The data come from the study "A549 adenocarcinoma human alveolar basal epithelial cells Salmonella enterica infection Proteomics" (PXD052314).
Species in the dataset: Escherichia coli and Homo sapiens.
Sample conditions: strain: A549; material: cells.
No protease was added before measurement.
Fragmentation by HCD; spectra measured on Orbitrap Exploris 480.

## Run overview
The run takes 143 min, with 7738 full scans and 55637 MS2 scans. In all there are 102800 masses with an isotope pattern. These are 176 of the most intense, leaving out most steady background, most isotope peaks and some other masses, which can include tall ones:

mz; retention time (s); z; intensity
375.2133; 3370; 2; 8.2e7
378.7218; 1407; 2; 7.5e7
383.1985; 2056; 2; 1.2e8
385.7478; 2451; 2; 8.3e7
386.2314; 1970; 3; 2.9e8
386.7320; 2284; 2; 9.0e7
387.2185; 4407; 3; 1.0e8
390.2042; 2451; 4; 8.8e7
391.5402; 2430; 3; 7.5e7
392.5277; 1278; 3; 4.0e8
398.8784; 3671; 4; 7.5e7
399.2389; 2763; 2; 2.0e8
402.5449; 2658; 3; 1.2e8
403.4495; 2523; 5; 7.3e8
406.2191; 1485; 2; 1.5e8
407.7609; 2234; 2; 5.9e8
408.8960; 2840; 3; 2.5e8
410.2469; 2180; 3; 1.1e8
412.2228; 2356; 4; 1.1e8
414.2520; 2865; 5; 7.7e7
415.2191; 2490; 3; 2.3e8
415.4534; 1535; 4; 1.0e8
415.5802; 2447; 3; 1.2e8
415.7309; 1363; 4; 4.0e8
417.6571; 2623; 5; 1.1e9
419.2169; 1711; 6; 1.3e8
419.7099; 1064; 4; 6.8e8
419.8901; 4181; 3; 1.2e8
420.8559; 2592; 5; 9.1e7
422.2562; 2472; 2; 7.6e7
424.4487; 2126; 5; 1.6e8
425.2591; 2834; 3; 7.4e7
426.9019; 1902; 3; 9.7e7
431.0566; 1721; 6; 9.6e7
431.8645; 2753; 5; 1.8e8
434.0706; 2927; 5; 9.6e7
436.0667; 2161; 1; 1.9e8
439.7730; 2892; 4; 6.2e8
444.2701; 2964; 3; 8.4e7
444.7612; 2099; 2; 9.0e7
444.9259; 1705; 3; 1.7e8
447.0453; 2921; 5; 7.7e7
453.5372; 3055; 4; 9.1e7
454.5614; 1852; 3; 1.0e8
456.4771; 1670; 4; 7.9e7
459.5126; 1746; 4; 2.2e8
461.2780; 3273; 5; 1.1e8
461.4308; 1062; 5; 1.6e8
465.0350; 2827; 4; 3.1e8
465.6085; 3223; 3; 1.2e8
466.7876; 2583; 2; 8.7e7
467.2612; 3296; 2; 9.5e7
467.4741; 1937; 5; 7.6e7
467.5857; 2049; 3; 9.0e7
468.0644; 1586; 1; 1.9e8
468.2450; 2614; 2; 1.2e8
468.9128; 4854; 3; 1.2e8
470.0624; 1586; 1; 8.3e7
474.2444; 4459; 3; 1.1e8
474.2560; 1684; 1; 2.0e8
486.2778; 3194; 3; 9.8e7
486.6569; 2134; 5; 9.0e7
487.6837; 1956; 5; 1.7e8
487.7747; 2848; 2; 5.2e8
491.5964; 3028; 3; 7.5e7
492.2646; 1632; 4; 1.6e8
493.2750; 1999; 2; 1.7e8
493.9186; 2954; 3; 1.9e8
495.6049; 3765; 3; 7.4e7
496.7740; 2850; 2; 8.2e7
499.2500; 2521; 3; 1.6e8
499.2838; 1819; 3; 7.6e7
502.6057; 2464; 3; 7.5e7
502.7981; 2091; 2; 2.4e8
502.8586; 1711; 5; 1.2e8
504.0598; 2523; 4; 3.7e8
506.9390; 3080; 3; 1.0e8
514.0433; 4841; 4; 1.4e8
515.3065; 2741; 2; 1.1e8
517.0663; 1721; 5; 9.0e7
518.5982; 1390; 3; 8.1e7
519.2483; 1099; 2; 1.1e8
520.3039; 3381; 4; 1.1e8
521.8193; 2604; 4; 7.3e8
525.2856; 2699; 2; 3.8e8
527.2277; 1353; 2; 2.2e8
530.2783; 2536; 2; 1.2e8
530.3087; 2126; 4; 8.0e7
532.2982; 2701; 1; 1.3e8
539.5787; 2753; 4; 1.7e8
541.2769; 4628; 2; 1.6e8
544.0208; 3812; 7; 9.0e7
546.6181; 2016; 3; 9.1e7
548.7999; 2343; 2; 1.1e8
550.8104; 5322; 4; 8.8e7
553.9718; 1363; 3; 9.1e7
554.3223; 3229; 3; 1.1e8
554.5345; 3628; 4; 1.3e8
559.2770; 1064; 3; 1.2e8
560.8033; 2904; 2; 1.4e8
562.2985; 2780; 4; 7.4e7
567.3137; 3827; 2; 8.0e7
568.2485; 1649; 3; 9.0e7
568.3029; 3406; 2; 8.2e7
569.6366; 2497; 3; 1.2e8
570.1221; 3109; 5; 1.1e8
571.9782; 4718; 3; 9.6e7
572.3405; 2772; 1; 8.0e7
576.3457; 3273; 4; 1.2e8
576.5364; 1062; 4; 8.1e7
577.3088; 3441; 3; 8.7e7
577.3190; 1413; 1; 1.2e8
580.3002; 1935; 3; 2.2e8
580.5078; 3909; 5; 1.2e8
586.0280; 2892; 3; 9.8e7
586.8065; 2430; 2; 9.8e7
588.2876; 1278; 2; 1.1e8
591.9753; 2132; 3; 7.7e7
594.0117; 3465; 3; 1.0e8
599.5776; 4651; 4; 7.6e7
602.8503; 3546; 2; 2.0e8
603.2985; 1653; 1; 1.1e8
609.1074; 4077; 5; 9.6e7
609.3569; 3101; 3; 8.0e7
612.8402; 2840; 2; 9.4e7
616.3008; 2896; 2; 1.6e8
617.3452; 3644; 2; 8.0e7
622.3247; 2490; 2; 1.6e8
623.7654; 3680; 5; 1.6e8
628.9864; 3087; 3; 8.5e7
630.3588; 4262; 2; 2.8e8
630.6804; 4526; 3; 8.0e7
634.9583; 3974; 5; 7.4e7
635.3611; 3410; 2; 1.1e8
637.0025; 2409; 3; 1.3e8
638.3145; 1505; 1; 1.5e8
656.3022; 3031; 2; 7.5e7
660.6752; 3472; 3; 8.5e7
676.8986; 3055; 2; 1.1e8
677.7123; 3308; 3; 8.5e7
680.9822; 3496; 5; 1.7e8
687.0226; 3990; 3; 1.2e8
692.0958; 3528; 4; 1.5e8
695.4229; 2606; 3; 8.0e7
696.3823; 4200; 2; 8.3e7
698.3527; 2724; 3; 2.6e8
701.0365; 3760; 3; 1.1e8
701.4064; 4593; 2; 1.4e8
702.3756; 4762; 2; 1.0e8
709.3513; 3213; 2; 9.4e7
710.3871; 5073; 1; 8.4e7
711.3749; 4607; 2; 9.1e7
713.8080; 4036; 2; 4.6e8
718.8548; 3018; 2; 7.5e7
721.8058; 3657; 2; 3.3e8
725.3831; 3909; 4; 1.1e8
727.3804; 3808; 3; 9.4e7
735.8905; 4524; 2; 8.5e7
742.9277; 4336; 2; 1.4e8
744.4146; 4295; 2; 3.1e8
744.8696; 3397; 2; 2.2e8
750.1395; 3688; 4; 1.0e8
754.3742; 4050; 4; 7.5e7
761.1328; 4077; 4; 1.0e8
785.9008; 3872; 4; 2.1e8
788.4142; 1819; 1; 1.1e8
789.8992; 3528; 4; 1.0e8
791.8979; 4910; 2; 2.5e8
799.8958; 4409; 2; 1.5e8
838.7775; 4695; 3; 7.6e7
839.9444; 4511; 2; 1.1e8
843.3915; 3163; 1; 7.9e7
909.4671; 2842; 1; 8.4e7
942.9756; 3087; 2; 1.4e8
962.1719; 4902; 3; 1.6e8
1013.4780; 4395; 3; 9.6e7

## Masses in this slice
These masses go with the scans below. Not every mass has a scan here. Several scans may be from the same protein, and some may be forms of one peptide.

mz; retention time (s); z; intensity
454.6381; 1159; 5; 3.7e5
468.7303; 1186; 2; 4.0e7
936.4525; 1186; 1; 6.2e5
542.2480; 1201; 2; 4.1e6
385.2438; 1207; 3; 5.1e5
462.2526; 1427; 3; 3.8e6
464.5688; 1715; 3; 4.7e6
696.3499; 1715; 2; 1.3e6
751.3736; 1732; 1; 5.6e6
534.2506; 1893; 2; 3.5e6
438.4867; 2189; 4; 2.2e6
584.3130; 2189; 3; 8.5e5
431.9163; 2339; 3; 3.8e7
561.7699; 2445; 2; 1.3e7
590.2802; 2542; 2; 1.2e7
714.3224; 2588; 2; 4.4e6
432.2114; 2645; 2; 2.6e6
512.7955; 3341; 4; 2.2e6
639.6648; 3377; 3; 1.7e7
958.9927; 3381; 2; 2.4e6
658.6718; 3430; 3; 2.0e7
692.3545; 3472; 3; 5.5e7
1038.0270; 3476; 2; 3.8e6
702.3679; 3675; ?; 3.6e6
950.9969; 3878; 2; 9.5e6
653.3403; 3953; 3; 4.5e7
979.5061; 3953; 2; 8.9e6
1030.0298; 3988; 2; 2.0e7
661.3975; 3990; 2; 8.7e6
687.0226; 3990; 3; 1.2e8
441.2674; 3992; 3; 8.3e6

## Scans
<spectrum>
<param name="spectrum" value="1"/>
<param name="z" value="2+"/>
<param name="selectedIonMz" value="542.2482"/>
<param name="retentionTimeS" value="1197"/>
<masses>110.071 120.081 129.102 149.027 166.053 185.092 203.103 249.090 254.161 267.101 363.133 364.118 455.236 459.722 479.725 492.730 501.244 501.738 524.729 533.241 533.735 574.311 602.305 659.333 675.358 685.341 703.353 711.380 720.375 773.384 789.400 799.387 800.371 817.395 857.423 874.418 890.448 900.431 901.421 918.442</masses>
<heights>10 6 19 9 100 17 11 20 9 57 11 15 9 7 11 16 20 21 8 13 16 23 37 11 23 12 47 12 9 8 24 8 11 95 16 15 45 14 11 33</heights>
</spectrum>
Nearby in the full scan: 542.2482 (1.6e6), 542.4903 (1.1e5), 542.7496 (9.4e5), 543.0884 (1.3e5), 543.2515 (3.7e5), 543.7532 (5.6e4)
Identified fragments: 166.053 (y1 +M[Oxidation]) | 267.101 (y2 +T) | 254.161 (b2 +RP) | 455.236 (b5 +GSG) | 602.305 (b6 +F) | 703.353 (b7 +T) | 817.395 (b8 +N) | 918.442 (b9 +T) | 459.722 (b9^2+) | 203.103 (y2-CH4SO) | 249.090 (y2-H2O) | 363.133 (y3-H2O) | 364.118 (y3-NH3) | 685.341 (b7-H2O) | 799.387 (b8-H2O) | 800.371 (b8-NH3) | 900.431 (b9-H2O) | 901.421 (b9-NH3) | 574.311 (a6) | 675.358 (a7) | 789.400 (a8) | 890.448 (a9) | 533.241 (parent-H2O^2+) | 533.735 (parent-NH3^2+) | 120.081 (imm F)
Proposed sequence: RPGSGFTNTM[Oxidation]
Chance of being right: 0.99
Next best: none

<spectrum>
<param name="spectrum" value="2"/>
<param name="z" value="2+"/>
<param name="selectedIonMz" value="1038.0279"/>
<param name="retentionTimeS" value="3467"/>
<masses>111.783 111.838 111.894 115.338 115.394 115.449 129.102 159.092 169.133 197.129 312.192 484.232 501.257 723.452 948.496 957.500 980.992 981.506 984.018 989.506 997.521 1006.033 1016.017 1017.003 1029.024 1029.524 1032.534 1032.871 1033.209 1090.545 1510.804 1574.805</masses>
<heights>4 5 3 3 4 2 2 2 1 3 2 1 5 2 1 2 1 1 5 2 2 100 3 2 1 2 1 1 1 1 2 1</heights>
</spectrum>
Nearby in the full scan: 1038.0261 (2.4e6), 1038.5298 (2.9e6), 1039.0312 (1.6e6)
Identified fragments: 312.192 (y3 +PVP) | 1574.805 (y15) | 501.257 (b4) | 197.129 (y2-H2O) | 1510.804 (y15-CH4SO) | 484.232 (b4-NH3) | 1006.033 (parent-CH4SO^2+) | 1029.024 (parent-H2O^2+) | 1029.524 (parent-NH3^2+) | 159.092 (imm W)
Proposed sequence: TGWRPGSGFTNTM[Oxidation]RVVPVP
Chance of being right: 0.60
Next best: none

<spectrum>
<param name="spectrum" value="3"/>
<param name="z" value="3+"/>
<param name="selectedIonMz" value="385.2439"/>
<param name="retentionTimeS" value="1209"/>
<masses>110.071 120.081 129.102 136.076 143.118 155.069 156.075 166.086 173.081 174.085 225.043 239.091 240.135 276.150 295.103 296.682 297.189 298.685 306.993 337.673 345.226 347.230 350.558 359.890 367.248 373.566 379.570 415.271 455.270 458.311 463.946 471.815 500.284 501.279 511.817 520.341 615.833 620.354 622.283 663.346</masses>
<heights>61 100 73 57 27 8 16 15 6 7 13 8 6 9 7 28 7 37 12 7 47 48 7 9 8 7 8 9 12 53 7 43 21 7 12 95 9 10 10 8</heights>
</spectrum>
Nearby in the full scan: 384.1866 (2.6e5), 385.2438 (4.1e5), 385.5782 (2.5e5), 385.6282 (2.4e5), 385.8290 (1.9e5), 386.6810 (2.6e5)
Identified fragments: 345.226 (y3 +VRA) | 458.311 (y4 +I) | 415.271 (y7^2+ +RSK) | 471.815 (y8^2+ +I) | 520.341 (y9^2+ +P) | 347.230 (y9^3+) | 276.150 (b5-NH3^2+) | 297.189 (a3) | 379.570 (parent-NH3^3+) | 367.248 (int(PIR))
Proposed sequence: NPIRSKIVRA
Chance of being right: 0.99
Next best: none

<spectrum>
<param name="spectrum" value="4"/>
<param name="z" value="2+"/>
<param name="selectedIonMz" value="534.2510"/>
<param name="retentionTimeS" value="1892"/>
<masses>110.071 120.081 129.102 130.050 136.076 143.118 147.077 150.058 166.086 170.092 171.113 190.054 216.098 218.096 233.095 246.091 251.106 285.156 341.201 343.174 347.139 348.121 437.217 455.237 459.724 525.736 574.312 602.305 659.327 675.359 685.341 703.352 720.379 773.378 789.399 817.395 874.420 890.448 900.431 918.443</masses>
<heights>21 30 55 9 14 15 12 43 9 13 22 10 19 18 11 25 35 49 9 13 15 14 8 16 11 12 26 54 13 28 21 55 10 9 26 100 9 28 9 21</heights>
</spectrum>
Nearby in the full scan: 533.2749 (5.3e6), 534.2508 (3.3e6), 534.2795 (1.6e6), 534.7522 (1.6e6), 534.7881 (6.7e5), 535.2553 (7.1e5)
Against scan 1, this peptide measures about 15.99 Da lighter. Recurring here: scan 1's b5, b6, b7, b8, b9 and b9^2+. Moved by the same mass: that scan's y1 to 150.058, y2 to 251.106.
Identified fragments: 150.058 (y1 +M) | 251.106 (y2 +T) | 455.237 (b5) | 602.305 (b6 +F) | 703.352 (b7 +T) | 817.395 (b8 +N) | 918.443 (b9 +T) | 459.724 (b9^2+) | 233.095 (y2-H2O) | 347.139 (y3-H2O) | 348.121 (y3-NH3) | 685.341 (b7-H2O) | 343.174 (b7-H2O^2+) | 900.431 (b9-H2O) | 574.312 (a6) | 675.359 (a7) | 789.399 (a8) | 890.448 (a9) | 525.736 (parent-NH3^2+) | 216.098 (int(TN)) | 120.081 (imm F)
Proposed sequence: RPGSGFTNTM
Chance of being right: 0.99
Next best: none

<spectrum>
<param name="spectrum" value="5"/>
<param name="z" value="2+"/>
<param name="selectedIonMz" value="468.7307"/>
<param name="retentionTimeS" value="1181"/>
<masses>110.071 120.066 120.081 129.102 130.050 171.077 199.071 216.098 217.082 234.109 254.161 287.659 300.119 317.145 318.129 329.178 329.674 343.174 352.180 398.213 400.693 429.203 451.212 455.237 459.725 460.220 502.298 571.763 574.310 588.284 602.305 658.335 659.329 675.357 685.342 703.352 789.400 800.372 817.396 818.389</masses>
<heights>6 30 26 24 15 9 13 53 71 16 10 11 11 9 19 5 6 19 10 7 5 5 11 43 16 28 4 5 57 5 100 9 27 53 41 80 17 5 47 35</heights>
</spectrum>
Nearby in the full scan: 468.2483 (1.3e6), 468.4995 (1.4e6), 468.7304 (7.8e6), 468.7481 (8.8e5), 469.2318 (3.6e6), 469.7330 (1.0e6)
Against scan 4, this peptide measures about 131.04 Da lighter. Recurring here: that scan's b5, b6, b7 and b8. Moved by the same mass: that scan's y2 to 120.066 (y1 here).
Identified fragments: 120.066 (y1 +T) | 234.109 (y2 +N) | 254.161 (b2 +RP) | 398.213 (b4 +GS) | 455.237 (b5 +G) | 602.305 (b6 +F) | 703.352 (b7 +T) | 352.180 (b7^2+) | 817.396 (b8 +N) | 216.098 (y2-H2O) | 217.082 (y2-NH3) | 317.145 (y3-H2O) | 318.129 (y3-NH3) | 685.342 (b7-H2O) | 343.174 (b7-H2O^2+) | 800.372 (b8-NH3) | 400.693 (b8-NH3^2+) | 574.310 (a6) | 675.357 (a7) | 789.400 (a8) | 459.725 (parent-H2O^2+) | 460.220 (parent-NH3^2+) | 120.081 (imm F)
Proposed sequence: RPGSGFTNT
Chance of being right: 0.99
Next best: none

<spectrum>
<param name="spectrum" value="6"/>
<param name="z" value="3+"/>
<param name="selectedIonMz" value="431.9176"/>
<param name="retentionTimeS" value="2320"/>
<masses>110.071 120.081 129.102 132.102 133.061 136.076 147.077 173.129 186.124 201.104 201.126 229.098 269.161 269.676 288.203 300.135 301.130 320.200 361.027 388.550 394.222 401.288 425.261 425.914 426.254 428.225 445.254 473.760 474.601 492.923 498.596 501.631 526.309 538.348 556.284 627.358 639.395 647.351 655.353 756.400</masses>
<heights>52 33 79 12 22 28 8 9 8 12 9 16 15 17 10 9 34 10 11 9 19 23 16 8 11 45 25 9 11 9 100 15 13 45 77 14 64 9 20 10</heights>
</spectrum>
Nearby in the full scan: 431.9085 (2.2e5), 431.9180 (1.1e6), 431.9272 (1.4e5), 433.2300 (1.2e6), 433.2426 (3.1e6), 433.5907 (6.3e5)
Identified fragments: 132.102 (y1 +I) | 288.203 (y2 +R) | 401.288 (y3 +I) | 538.348 (y4 +H) | 269.676 (y4^2+) | 639.395 (y5 +T) | 320.200 (y5^2+) | 428.225 (b4) | 556.284 (b5 +Q) | 655.353 (b6 +V) | 756.400 (b7 +T) | 120.081 (b2-NH3^2+) | 627.358 (a6) | 425.914 (parent-H2O^3+) | 110.071 (imm H)
Proposed sequence: RVGDQVTHIRI
Chance of being right: 0.99
Next best: none

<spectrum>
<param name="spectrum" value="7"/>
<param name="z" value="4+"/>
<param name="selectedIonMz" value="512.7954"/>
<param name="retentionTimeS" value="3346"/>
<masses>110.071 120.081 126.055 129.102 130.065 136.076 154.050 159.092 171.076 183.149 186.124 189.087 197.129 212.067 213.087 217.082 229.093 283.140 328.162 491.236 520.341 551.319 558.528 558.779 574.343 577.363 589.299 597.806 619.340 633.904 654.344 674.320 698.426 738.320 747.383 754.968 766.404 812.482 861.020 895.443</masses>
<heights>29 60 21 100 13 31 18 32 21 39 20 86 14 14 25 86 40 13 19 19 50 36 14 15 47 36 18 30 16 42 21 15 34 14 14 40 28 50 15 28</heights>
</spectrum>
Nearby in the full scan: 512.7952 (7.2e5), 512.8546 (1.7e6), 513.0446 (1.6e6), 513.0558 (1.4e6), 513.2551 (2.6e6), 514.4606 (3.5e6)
Identified fragments: 520.341 (y9^2+) | 577.363 (y10^2+ +N) | 633.904 (y11^2+ +L) | 698.426 (y12^2+ +E) | 754.968 (y13^2+ +L) | 812.482 (y14^2+ +D) | 574.343 (y15^3+ +P) | 229.093 (b2 +NN) | 328.162 (b3 +V) | 212.067 (b2-NH3)
Proposed sequence: NNVPDLELNPIRSKIVRA
Chance of being right: 0.90
Next best: none

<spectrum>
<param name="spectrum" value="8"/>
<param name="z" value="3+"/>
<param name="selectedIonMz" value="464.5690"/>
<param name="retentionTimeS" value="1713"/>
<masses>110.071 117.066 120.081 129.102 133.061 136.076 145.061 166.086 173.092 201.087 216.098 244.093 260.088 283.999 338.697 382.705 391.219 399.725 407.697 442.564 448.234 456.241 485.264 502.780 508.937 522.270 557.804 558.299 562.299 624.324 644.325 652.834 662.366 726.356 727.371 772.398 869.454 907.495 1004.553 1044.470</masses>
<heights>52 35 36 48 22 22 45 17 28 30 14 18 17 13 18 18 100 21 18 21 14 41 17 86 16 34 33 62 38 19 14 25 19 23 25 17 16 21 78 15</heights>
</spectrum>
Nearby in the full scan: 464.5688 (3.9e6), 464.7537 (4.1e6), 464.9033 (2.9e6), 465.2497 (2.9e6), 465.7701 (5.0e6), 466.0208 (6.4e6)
Identified fragments: 166.086 (y1 +F) | 907.495 (y7) | 1004.553 (y8 +P) | 502.780 (y8^2+) | 624.324 (y10^2+ +DQ) | 652.834 (y11^2+ +G) | 145.061 (b2 +SG) | 260.088 (b3 +D) | 557.804 (y9-H2O^2+) | 558.299 (y9-NH3^2+) | 644.325 (y11-NH3^2+) | 117.066 (a2) | 216.098 (int(DQ-CO)) | 244.093 (int(DQ)) | 120.081 (imm F)
Proposed sequence: SGDQPTIRKENF
Chance of being right: 0.99
Next best: none

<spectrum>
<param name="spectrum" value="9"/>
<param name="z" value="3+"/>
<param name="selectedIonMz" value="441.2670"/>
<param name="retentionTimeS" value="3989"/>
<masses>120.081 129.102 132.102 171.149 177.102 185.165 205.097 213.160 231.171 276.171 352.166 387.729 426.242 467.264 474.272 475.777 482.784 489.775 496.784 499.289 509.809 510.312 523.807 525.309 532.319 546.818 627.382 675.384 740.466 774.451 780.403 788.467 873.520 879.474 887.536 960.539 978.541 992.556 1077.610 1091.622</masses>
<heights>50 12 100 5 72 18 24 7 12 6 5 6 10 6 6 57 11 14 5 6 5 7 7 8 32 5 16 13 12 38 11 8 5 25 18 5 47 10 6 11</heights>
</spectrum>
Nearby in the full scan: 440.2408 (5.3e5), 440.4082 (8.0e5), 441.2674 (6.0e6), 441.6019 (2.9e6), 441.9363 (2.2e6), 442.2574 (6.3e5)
Identified fragments: 132.102 (y1 +L) | 231.171 (y2 +V) | 205.097 (b2 +GF) | 352.166 (b3 +F) | 780.403 (b7) | 879.474 (b8 +V) | 978.541 (b9 +V) | 489.775 (b9^2+) | 1091.622 (b10 +I) | 213.160 (y2-H2O) | 960.539 (b9-H2O) | 177.102 (a2) | 276.171 (int(FK)) | 120.081 (imm F)
Proposed sequence: GFFKKGDVVIVL
Chance of being right: 0.99
Next best: none

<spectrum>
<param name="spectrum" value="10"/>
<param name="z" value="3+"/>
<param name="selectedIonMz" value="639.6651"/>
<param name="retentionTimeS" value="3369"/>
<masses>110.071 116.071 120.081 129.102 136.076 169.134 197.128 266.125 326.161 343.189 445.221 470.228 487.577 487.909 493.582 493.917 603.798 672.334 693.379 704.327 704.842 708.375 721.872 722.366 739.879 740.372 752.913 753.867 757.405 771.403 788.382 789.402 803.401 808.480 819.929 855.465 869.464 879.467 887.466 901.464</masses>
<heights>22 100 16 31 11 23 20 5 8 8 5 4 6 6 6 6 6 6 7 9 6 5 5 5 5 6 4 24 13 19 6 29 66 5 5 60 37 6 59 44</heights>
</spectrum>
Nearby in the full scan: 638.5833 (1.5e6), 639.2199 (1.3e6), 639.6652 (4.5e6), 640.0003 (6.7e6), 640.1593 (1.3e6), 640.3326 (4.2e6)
Identified fragments: 116.071 (y1 +P) | 343.189 (b2 +WR) | 788.382 (b7) | 445.221 (b8^2+ +T) | 704.327 (b12^2+) | 753.867 (b13^2+ +V) | 803.401 (b14^2+ +V) | 901.464 (b16^2+ +PV) | 197.128 (y2-H2O) | 326.161 (b2-NH3) | 120.081 (imm F)
Proposed sequence: WRPGSGFTNTM[Oxidation]RVVPVP
Chance of being right: 0.90
Next best: none

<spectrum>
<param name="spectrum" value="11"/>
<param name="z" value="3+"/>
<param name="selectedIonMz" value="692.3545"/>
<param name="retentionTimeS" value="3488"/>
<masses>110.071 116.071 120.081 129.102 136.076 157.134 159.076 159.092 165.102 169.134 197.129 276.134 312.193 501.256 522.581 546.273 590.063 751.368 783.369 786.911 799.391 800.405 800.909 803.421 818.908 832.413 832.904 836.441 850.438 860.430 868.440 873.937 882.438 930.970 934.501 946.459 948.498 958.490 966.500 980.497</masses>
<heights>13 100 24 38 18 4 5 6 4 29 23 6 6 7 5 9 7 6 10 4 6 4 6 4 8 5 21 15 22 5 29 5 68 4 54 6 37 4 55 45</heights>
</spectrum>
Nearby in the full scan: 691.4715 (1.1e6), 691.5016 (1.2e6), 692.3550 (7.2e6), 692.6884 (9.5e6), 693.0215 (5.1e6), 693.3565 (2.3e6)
Compared with scan 10, this peptide measures about 158.07 Da heavier. Shared peaks include scan 10's y1. Shifted by that mass, divided by the ion's charge: scan 10's b2 to 501.256 (b4 here), b7 to 946.459 (b9 here), b12^2+ to 783.369 (b14^2+ here), b13^2+ to 832.904 (b15^2+ here), b14^2+ to 882.438 (b16^2+ here).
Identified fragments: 116.071 (y1 +P) | 312.193 (y3 +PV) | 159.076 (b2 +TG) | 501.256 (b4 +WR) | 799.391 (b8) | 946.459 (b9 +F) | 783.369 (b14^2+) | 832.904 (b15^2+ +V) | 882.438 (b16^2+ +V) | 930.970 (b17^2+ +P) | 980.497 (b18^2+ +V) | 197.129 (y2-H2O) | 120.081 (imm F) | 159.092 (imm W)
Proposed sequence: TGWRPGSGFTNTM[Oxidation]RVVPVP
Chance of being right: 0.99
Next best: none

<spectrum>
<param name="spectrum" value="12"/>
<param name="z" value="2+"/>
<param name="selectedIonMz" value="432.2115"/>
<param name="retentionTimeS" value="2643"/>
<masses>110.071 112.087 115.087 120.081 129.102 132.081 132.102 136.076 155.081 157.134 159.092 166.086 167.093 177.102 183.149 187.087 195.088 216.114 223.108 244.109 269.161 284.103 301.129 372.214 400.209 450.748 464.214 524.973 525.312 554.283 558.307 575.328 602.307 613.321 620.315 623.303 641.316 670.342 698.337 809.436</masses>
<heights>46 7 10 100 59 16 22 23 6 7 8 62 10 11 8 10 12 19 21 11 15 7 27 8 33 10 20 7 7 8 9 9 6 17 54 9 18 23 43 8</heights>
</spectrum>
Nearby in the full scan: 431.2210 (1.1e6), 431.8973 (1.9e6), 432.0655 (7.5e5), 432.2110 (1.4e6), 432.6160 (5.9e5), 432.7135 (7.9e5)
Identified fragments: 166.086 (y1 +F) | 223.108 (y2 +G) | 464.214 (y5 +PGS) | 620.315 (y6 +R) | 244.109 (b2 +GW) | 400.209 (b3 +R) | 554.283 (b5 +PG) | 641.316 (b6 +S) | 698.337 (b7 +G) | 602.307 (y6-H2O) | 623.303 (b6-H2O) | 216.114 (a2) | 372.214 (a3) | 613.321 (a6) | 670.342 (a7) | 155.081 (int(PG)) | 112.087 (imm R-NH3) | 120.081 (imm F) | 159.092 (imm W)
Proposed sequence: GWRPGSGF
Chance of being right: 0.99
Next best: none

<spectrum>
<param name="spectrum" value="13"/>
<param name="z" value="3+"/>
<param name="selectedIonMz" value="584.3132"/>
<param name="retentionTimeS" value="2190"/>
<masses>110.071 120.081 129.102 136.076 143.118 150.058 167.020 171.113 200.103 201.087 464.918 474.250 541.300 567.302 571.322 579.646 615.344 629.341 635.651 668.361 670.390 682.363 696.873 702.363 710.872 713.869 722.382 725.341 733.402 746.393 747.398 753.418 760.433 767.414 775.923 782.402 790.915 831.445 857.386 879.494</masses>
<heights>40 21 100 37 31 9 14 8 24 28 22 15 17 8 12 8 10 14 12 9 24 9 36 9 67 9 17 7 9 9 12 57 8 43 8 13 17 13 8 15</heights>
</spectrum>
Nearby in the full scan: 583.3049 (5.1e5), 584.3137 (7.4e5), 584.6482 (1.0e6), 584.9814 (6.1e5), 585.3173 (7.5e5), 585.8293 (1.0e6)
Identified fragments: 722.382 (y11^2+) | 790.915 (y12^2+ +H) | 171.113 (b2 +GL) | 629.341 (b10^2+) | 710.872 (b11^2+ +Y) | 767.414 (b12^2+ +I) | 831.445 (b13^2+ +Q) | 200.103 (y2-H2O) | 201.087 (y2-NH3) | 713.869 (y11-NH3^2+) | 782.402 (y12-NH3^2+) | 702.363 (b11-NH3^2+) | 143.118 (a2) | 110.071 (imm H) | 136.076 (imm Y)
Proposed sequence: GLHSLRHRNWYIQA
Chance of being right: 0.90
Next best: none

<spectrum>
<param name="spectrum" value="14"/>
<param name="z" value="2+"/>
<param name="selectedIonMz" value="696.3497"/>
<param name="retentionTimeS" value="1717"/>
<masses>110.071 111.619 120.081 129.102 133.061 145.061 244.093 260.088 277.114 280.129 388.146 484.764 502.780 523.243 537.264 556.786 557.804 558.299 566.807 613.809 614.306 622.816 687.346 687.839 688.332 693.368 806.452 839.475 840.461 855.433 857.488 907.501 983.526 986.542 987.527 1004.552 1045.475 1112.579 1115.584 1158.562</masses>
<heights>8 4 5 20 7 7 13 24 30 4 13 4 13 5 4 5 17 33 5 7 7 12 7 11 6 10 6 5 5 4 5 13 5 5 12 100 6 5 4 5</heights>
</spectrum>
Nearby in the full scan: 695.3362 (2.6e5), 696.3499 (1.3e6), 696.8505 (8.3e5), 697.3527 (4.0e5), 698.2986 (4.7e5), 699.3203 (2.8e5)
Same neutral mass as scan 8, at another charge and at about the same time. The peaks in common include scan 8's b2, b3, y7, y8 and y8^2+.
Identified fragments: 280.129 (y2 +NF) | 537.264 (y4 +KE) | 693.368 (y5 +R) | 806.452 (y6 +I) | 907.501 (y7 +T) | 1004.552 (y8 +P) | 502.780 (y8^2+) | 566.807 (y9^2+ +Q) | 145.061 (b2 +SG) | 260.088 (b3 +D) | 388.146 (b4 +Q) | 855.433 (b8) | 983.526 (b9 +K) | 1112.579 (b10 +E) | 556.786 (b10^2+) | 613.809 (b11^2+ +N) | 986.542 (y8-H2O) | 987.527 (y8-NH3) | 1115.584 (y9-NH3) | 557.804 (y9-H2O^2+) | 558.299 (y9-NH3^2+) | 687.346 (parent-H2O^2+) | 687.839 (parent-NH3^2+) | 244.093 (int(DQ)) | 120.081 (imm F) | 614.306 (b11^2+ iso1)
Proposed sequence: SGDQPTIRKENF
Chance of being right: 0.99
Next best: none

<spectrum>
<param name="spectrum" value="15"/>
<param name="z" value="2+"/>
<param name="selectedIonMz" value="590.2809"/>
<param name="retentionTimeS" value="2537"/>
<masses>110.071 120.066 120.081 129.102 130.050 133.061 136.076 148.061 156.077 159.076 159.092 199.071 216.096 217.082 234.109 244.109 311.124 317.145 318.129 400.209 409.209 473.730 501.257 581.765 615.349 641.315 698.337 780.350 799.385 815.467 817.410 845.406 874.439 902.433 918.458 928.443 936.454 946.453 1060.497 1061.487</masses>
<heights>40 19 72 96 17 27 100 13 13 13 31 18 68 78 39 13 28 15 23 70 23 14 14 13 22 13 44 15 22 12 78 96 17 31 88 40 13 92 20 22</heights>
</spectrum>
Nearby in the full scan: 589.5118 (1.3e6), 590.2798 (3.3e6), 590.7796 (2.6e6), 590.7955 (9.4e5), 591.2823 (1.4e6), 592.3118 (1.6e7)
Relative to scan 5, this peptide measures about 243.10 Da heavier. Recurring here: that scan's y1 and y2. Moved by the same mass, divided by the ion's charge: that scan's b4 to 641.315 (b6 here), b5 to 698.337 (b7 here), b6 to 845.406 (b8 here), b7 to 946.453 (b9 here), b7^2+ to 473.730 (b9^2+ here).
Identified fragments: 120.066 (y1 +T) | 234.109 (y2 +N) | 780.350 (y8) | 936.454 (y9 +R) | 244.109 (b2 +GW) | 400.209 (b3 +R) | 641.315 (b6 +PGS) | 698.337 (b7 +G) | 845.406 (b8 +F) | 946.453 (b9 +T) | 473.730 (b9^2+) | 1060.497 (b10 +N) | 216.096 (y2-H2O) | 217.082 (y2-NH3) | 317.145 (y3-H2O) | 318.129 (y3-NH3) | 928.443 (b9-H2O) | 817.410 (a8) | 918.458 (a9) | 581.765 (parent-NH3^2+) | 120.081 (imm F) | 159.092 (imm W)
Proposed sequence: GWRPGSGFTNT
Chance of being right: 0.99
Next best: none

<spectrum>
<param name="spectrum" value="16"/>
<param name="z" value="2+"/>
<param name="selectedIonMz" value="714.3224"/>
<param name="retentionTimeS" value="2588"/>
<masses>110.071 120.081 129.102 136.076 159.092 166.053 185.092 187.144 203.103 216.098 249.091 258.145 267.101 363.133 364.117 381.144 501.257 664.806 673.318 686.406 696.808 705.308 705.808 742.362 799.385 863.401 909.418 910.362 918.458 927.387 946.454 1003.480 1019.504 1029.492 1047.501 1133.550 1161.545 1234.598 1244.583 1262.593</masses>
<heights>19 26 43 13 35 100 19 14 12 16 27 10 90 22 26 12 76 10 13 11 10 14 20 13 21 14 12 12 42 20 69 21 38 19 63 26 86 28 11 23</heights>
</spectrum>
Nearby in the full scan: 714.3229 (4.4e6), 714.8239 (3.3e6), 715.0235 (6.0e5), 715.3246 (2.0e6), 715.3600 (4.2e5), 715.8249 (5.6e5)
Relative to scan 1, the neutral mass is about 344.15 Da heavier. Shared peaks include that scan's y1 and y2. Shifted by that mass: that scan's b5 to 799.385 (b8 here), b6 to 946.454 (b9 here), b7 to 1047.501 (b10 here), b8 to 1161.545 (b11 here), b9 to 1262.593 (b12 here).
Identified fragments: 166.053 (y1 +M[Oxidation]) | 267.101 (y2 +T) | 381.144 (y3 +N) | 927.387 (y9) | 501.257 (b4) | 742.362 (b7 +PGS) | 799.385 (b8 +G) | 946.454 (b9 +F) | 1047.501 (b10 +T) | 1161.545 (b11 +N) | 1262.593 (b12 +T) | 203.103 (y2-CH4SO) | 249.091 (y2-H2O) | 363.133 (y3-H2O) | 364.117 (y3-NH3) | 910.362 (y9-NH3) | 1029.492 (b10-H2O) | 1244.583 (b12-H2O) | 918.458 (a9) | 1019.504 (a10) | 1133.550 (a11) | 1234.598 (a12) | 705.808 (parent-NH3^2+) | 216.098 (int(TN)) | 120.081 (imm F) | 159.092 (imm W)
Proposed sequence: TGWRPGSGFTNTM[Oxidation]
Chance of being right: 0.99
Next best: none

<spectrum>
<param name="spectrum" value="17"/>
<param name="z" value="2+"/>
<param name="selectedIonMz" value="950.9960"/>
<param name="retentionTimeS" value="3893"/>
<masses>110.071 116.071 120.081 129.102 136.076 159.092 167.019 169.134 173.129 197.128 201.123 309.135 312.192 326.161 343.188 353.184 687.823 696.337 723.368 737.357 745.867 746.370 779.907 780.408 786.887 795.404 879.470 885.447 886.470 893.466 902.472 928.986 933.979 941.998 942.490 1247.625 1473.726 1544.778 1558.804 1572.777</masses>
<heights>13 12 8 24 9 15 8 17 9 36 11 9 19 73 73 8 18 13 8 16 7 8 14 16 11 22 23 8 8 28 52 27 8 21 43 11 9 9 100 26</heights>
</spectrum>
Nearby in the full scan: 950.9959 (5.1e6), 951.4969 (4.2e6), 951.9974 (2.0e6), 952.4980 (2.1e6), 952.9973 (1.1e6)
Compared with scan 10, the neutral mass is about 16.00 Da lighter. The peaks in common include that scan's b2 and y1. Moved by the same mass, divided by the ion's charge: scan 10's b12^2+ to 696.337, b13^2+ to 745.867, b14^2+ to 795.404, b16^2+ to 893.466.
Identified fragments: 116.071 (y1 +P) | 312.192 (y3 +PV) | 1558.804 (y15) | 779.907 (y15^2+) | 343.188 (b2 +WR) | 696.337 (b12^2+) | 745.867 (b13^2+ +V) | 795.404 (b14^2+ +V) | 893.466 (b16^2+ +PV) | 197.128 (y2-H2O) | 326.161 (b2-NH3) | 687.823 (b12-NH3^2+) | 737.357 (b13-NH3^2+) | 1572.777 (b14-NH3) | 786.887 (b14-NH3^2+) | 941.998 (parent-H2O^2+) | 942.490 (parent-NH3^2+) | 120.081 (imm F) | 159.092 (imm W) | 746.370 (b13^2+ iso1) | 780.408 (y15^2+ iso1)
Proposed sequence: WRPGSGFTNTMRVVPVP
Chance of being right: 0.90
Next best: none

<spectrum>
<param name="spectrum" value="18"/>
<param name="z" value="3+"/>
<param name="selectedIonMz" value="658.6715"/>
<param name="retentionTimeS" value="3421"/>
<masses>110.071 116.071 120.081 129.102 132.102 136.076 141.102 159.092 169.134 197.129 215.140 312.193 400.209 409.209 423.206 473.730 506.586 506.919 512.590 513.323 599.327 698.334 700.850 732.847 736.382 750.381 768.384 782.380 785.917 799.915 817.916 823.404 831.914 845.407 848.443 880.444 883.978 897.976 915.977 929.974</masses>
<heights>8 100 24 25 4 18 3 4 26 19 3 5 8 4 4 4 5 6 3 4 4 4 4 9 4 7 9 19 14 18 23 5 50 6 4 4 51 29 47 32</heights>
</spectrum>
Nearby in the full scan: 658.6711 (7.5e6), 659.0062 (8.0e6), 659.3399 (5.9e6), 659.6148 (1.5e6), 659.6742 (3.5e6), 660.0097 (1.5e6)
Relative to scan 10, the neutral mass is about 57.02 Da heavier. Shared peaks include that scan's y1. Shifted by that mass, divided by the ion's charge: that scan's b2 to 400.209 (b3 here), b7 to 845.407 (b8 here), b8^2+ to 473.730 (b9^2+ here), b12^2+ to 732.847 (b13^2+ here), b13^2+ to 782.380 (b14^2+ here).
Identified fragments: 116.071 (y1 +P) | 215.140 (y2 +V) | 312.193 (y3 +P) | 400.209 (b3 +GWR) | 698.334 (b7) | 845.407 (b8 +F) | 423.206 (b8^2+) | 473.730 (b9^2+ +T) | 732.847 (b13^2+) | 782.380 (b14^2+ +V) | 831.914 (b15^2+ +V) | 880.444 (b16^2+ +P) | 929.974 (b17^2+ +V) | 197.129 (y2-H2O) | 823.404 (b15-NH3^2+) | 120.081 (imm F) | 159.092 (imm W)
Proposed sequence: GWRPGSGFTNTM[Oxidation]RVVPVP
Chance of being right: 0.99
Next best: none

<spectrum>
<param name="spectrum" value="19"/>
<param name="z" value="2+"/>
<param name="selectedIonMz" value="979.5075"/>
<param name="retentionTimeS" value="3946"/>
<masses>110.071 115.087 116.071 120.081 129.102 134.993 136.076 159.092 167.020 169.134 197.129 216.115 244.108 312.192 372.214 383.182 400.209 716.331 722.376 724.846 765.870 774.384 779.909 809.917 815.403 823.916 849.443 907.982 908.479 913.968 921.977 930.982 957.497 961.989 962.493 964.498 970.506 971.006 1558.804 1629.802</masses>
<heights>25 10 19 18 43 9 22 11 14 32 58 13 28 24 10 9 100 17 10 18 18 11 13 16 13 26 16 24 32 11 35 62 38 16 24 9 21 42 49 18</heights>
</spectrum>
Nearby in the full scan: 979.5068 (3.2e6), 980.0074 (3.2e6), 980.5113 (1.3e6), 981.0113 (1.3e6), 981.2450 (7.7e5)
Relative to scan 18, the neutral mass is about 15.99 Da lighter. Recurring here: that scan's b3, y1 and y3. Moved by the same mass, divided by the ion's charge: that scan's b13^2+ to 724.846, b14^2+ to 774.384, b15^2+ to 823.916, b17^2+ to 921.977.
Identified fragments: 116.071 (y1 +P) | 312.192 (y3 +PV) | 1558.804 (y15) | 779.909 (y15^2+) | 244.108 (b2 +GW) | 400.209 (b3 +R) | 724.846 (b13^2+) | 774.384 (b14^2+ +V) | 823.916 (b15^2+ +V) | 921.977 (b17^2+ +PV) | 197.129 (y2-H2O) | 722.376 (y14-H2O^2+) | 849.443 (y16-NH3^2+) | 383.182 (b3-NH3) | 716.331 (b13-NH3^2+) | 765.870 (b14-NH3^2+) | 1629.802 (b15-NH3) | 815.403 (b15-NH3^2+) | 216.115 (a2) | 372.214 (a3) | 970.506 (parent-H2O^2+) | 120.081 (imm F) | 159.092 (imm W) | 971.006 (parent-H2O^2+ iso1)
Proposed sequence: GWRPGSGFTNTMRVVPVP
Chance of being right: 0.90
Next best: none

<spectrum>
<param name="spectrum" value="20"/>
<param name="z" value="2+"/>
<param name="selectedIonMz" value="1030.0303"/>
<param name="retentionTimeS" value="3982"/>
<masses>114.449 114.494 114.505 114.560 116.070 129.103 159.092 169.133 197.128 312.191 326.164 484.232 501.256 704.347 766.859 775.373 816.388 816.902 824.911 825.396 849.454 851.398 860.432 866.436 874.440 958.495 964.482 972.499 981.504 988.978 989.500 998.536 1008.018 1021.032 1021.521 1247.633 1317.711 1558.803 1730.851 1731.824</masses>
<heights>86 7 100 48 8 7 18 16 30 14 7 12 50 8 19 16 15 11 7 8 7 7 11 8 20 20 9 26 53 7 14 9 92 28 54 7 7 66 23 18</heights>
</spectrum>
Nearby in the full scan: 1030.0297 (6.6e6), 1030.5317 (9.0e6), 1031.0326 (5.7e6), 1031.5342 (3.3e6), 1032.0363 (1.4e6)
Relative to scan 11, the neutral mass is about 16.00 Da lighter. Shared peaks include that scan's b4, y1 and y3. Moved by the same mass, divided by the ion's charge: scan 11's b14^2+ to 775.373, b15^2+ to 824.911, b16^2+ to 874.440, b18^2+ to 972.499.
Identified fragments: 116.070 (y1 +P) | 312.191 (y3 +PV) | 1317.711 (y12) | 1558.803 (y15 +PGS) | 501.256 (b4) | 775.373 (b14^2+) | 824.911 (b15^2+ +V) | 874.440 (b16^2+ +V) | 972.499 (b18^2+ +PV) | 197.128 (y2-H2O) | 849.454 (y16-NH3^2+) | 484.232 (b4-NH3) | 766.859 (b14-NH3^2+) | 816.388 (b15-NH3^2+) | 1730.851 (b16-NH3) | 1021.032 (parent-H2O^2+) | 1021.521 (parent-NH3^2+) | 159.092 (imm W)
Proposed sequence: TGWRPGSGFTNTMRVVPVP
Chance of being right: 0.90
Next best: none

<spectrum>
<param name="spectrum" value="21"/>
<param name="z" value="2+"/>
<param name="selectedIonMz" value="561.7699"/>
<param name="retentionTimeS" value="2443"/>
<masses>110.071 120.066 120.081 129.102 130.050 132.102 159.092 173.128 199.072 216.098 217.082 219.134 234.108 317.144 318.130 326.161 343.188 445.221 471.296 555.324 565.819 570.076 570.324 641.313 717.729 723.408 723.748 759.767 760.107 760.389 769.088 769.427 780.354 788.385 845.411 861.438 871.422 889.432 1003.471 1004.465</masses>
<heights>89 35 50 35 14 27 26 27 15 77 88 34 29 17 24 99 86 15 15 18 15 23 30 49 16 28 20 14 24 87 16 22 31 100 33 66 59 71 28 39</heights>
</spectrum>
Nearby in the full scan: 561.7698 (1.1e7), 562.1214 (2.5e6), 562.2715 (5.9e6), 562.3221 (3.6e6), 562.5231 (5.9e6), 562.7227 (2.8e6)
Relative to scan 15, the neutral mass is about 57.02 Da lighter. The peaks in common include scan 15's y1, y2 and y8. Shifted by that mass, divided by the ion's charge: scan 15's b3 to 343.188 (b2 here), b7 to 641.313 (b6 here), b8 to 788.385 (b7 here), b9 to 889.432 (b8 here), b9^2+ to 445.221 (b8^2+ here).
Identified fragments: 120.066 (y1 +T) | 234.108 (y2 +N) | 780.354 (y8) | 343.188 (b2 +WR) | 641.313 (b6) | 788.385 (b7 +F) | 889.432 (b8 +T) | 445.221 (b8^2+) | 1003.471 (b9 +N) | 216.098 (y2-H2O) | 217.082 (y2-NH3) | 317.144 (y3-H2O) | 318.130 (y3-NH3) | 326.161 (b2-NH3) | 871.422 (b8-H2O) | 760.389 (a7) | 861.438 (a8) | 120.081 (imm F) | 159.092 (imm W)
Proposed sequence: WRPGSGFTNT
Chance of being right: 0.99
Next best: none

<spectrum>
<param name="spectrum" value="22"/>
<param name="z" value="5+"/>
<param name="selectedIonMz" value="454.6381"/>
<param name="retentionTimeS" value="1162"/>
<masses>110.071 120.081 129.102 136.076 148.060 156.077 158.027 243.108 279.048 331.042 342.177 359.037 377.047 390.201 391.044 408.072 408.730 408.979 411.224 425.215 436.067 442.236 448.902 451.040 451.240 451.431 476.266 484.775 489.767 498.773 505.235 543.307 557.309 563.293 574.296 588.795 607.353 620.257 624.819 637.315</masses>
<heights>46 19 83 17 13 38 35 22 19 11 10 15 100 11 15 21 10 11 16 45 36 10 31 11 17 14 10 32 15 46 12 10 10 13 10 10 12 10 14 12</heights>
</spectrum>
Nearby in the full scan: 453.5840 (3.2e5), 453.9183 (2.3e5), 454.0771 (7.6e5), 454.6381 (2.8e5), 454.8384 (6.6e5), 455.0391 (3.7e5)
Identified fragments: 156.077 (y1 +H) | 243.108 (y2 +S) | 342.177 (y3 +V) | 505.235 (y4 +Y) | 588.795 (y9^2+) | 637.315 (y10^2+ +P) | 425.215 (y10^3+) | 498.773 (b8^2+) | 489.767 (b8-H2O^2+) | 451.040 (parent-H2O^5+) | 110.071 (imm H) | 120.081 (imm F) | 136.076 (imm Y) | 451.240 (parent-H2O^5+ iso1)
Proposed sequence: ERIGFKQHPKYKHDYVSH
Chance of being right: 0.90
Next best: none

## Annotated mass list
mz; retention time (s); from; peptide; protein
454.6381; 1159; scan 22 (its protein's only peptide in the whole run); ERIGFKQHPKYKHDYVSH; TP53BP1 (rests on one peptide)
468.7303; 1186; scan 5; RPGSGFTNT; PKM
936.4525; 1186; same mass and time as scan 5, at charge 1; RPGSGFTNT; PKM
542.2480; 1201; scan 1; RPGSGFTNTM[Oxidation]; PKM
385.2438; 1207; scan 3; NPIRSKIVRA; TESC
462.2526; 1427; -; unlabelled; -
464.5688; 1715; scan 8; SGDQPTIRKENF; TESC
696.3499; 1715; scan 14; SGDQPTIRKENF; TESC
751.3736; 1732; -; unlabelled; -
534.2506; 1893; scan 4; RPGSGFTNTM; PKM
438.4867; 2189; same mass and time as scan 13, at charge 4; GLHSLRHRNWYIQA; ARF1 (or a close relative)
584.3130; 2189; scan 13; GLHSLRHRNWYIQA; ARF1 (or a close relative)
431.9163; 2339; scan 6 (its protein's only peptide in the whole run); RVGDQVTHIRI; PTPN6 (rests on one peptide)
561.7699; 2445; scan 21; WRPGSGFTNT; PKM
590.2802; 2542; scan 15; GWRPGSGFTNT; PKM
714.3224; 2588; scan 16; TGWRPGSGFTNTM[Oxidation]; PKM
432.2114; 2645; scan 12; GWRPGSGF; PKM
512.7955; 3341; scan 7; NNVPDLELNPIRSKIVRA; TESC
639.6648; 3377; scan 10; WRPGSGFTNTM[Oxidation]RVVPVP; PKM
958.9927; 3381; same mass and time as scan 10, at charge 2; WRPGSGFTNTM[Oxidation]RVVPVP; PKM
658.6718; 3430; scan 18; GWRPGSGFTNTM[Oxidation]RVVPVP; PKM
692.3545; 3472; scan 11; TGWRPGSGFTNTM[Oxidation]RVVPVP; PKM
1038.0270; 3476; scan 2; TGWRPGSGFTNTM[Oxidation]RVVPVP (uncertain); PKM, if the peptide is right
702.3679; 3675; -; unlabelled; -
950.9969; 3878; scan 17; WRPGSGFTNTMRVVPVP; PKM
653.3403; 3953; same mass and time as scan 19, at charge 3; GWRPGSGFTNTMRVVPVP; PKM
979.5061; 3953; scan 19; GWRPGSGFTNTMRVVPVP; PKM
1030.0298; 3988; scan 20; TGWRPGSGFTNTMRVVPVP; PKM
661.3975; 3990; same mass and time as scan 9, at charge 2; GFFKKGDVVIVL; PKM
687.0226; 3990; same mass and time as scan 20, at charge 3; TGWRPGSGFTNTMRVVPVP; PKM
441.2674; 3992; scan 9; GFFKKGDVVIVL; PKM

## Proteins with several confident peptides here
- Scans 1, 4, 5, 9, 10, 11, 12, 15, 16, 17, 18, 19, 20 and 21: 10 peptides of Pyruvate kinase PKM (PKM, P14618). These scans cover residues 501-531 of its 531 residues. Scan 2 may belong here too.
- Scans 3, 7, 8 and 14: 3 peptides of Calcineurin B homologous protein 3 (TESC, Q96BS2). These scans cover residues 36-65 of its 214 residues.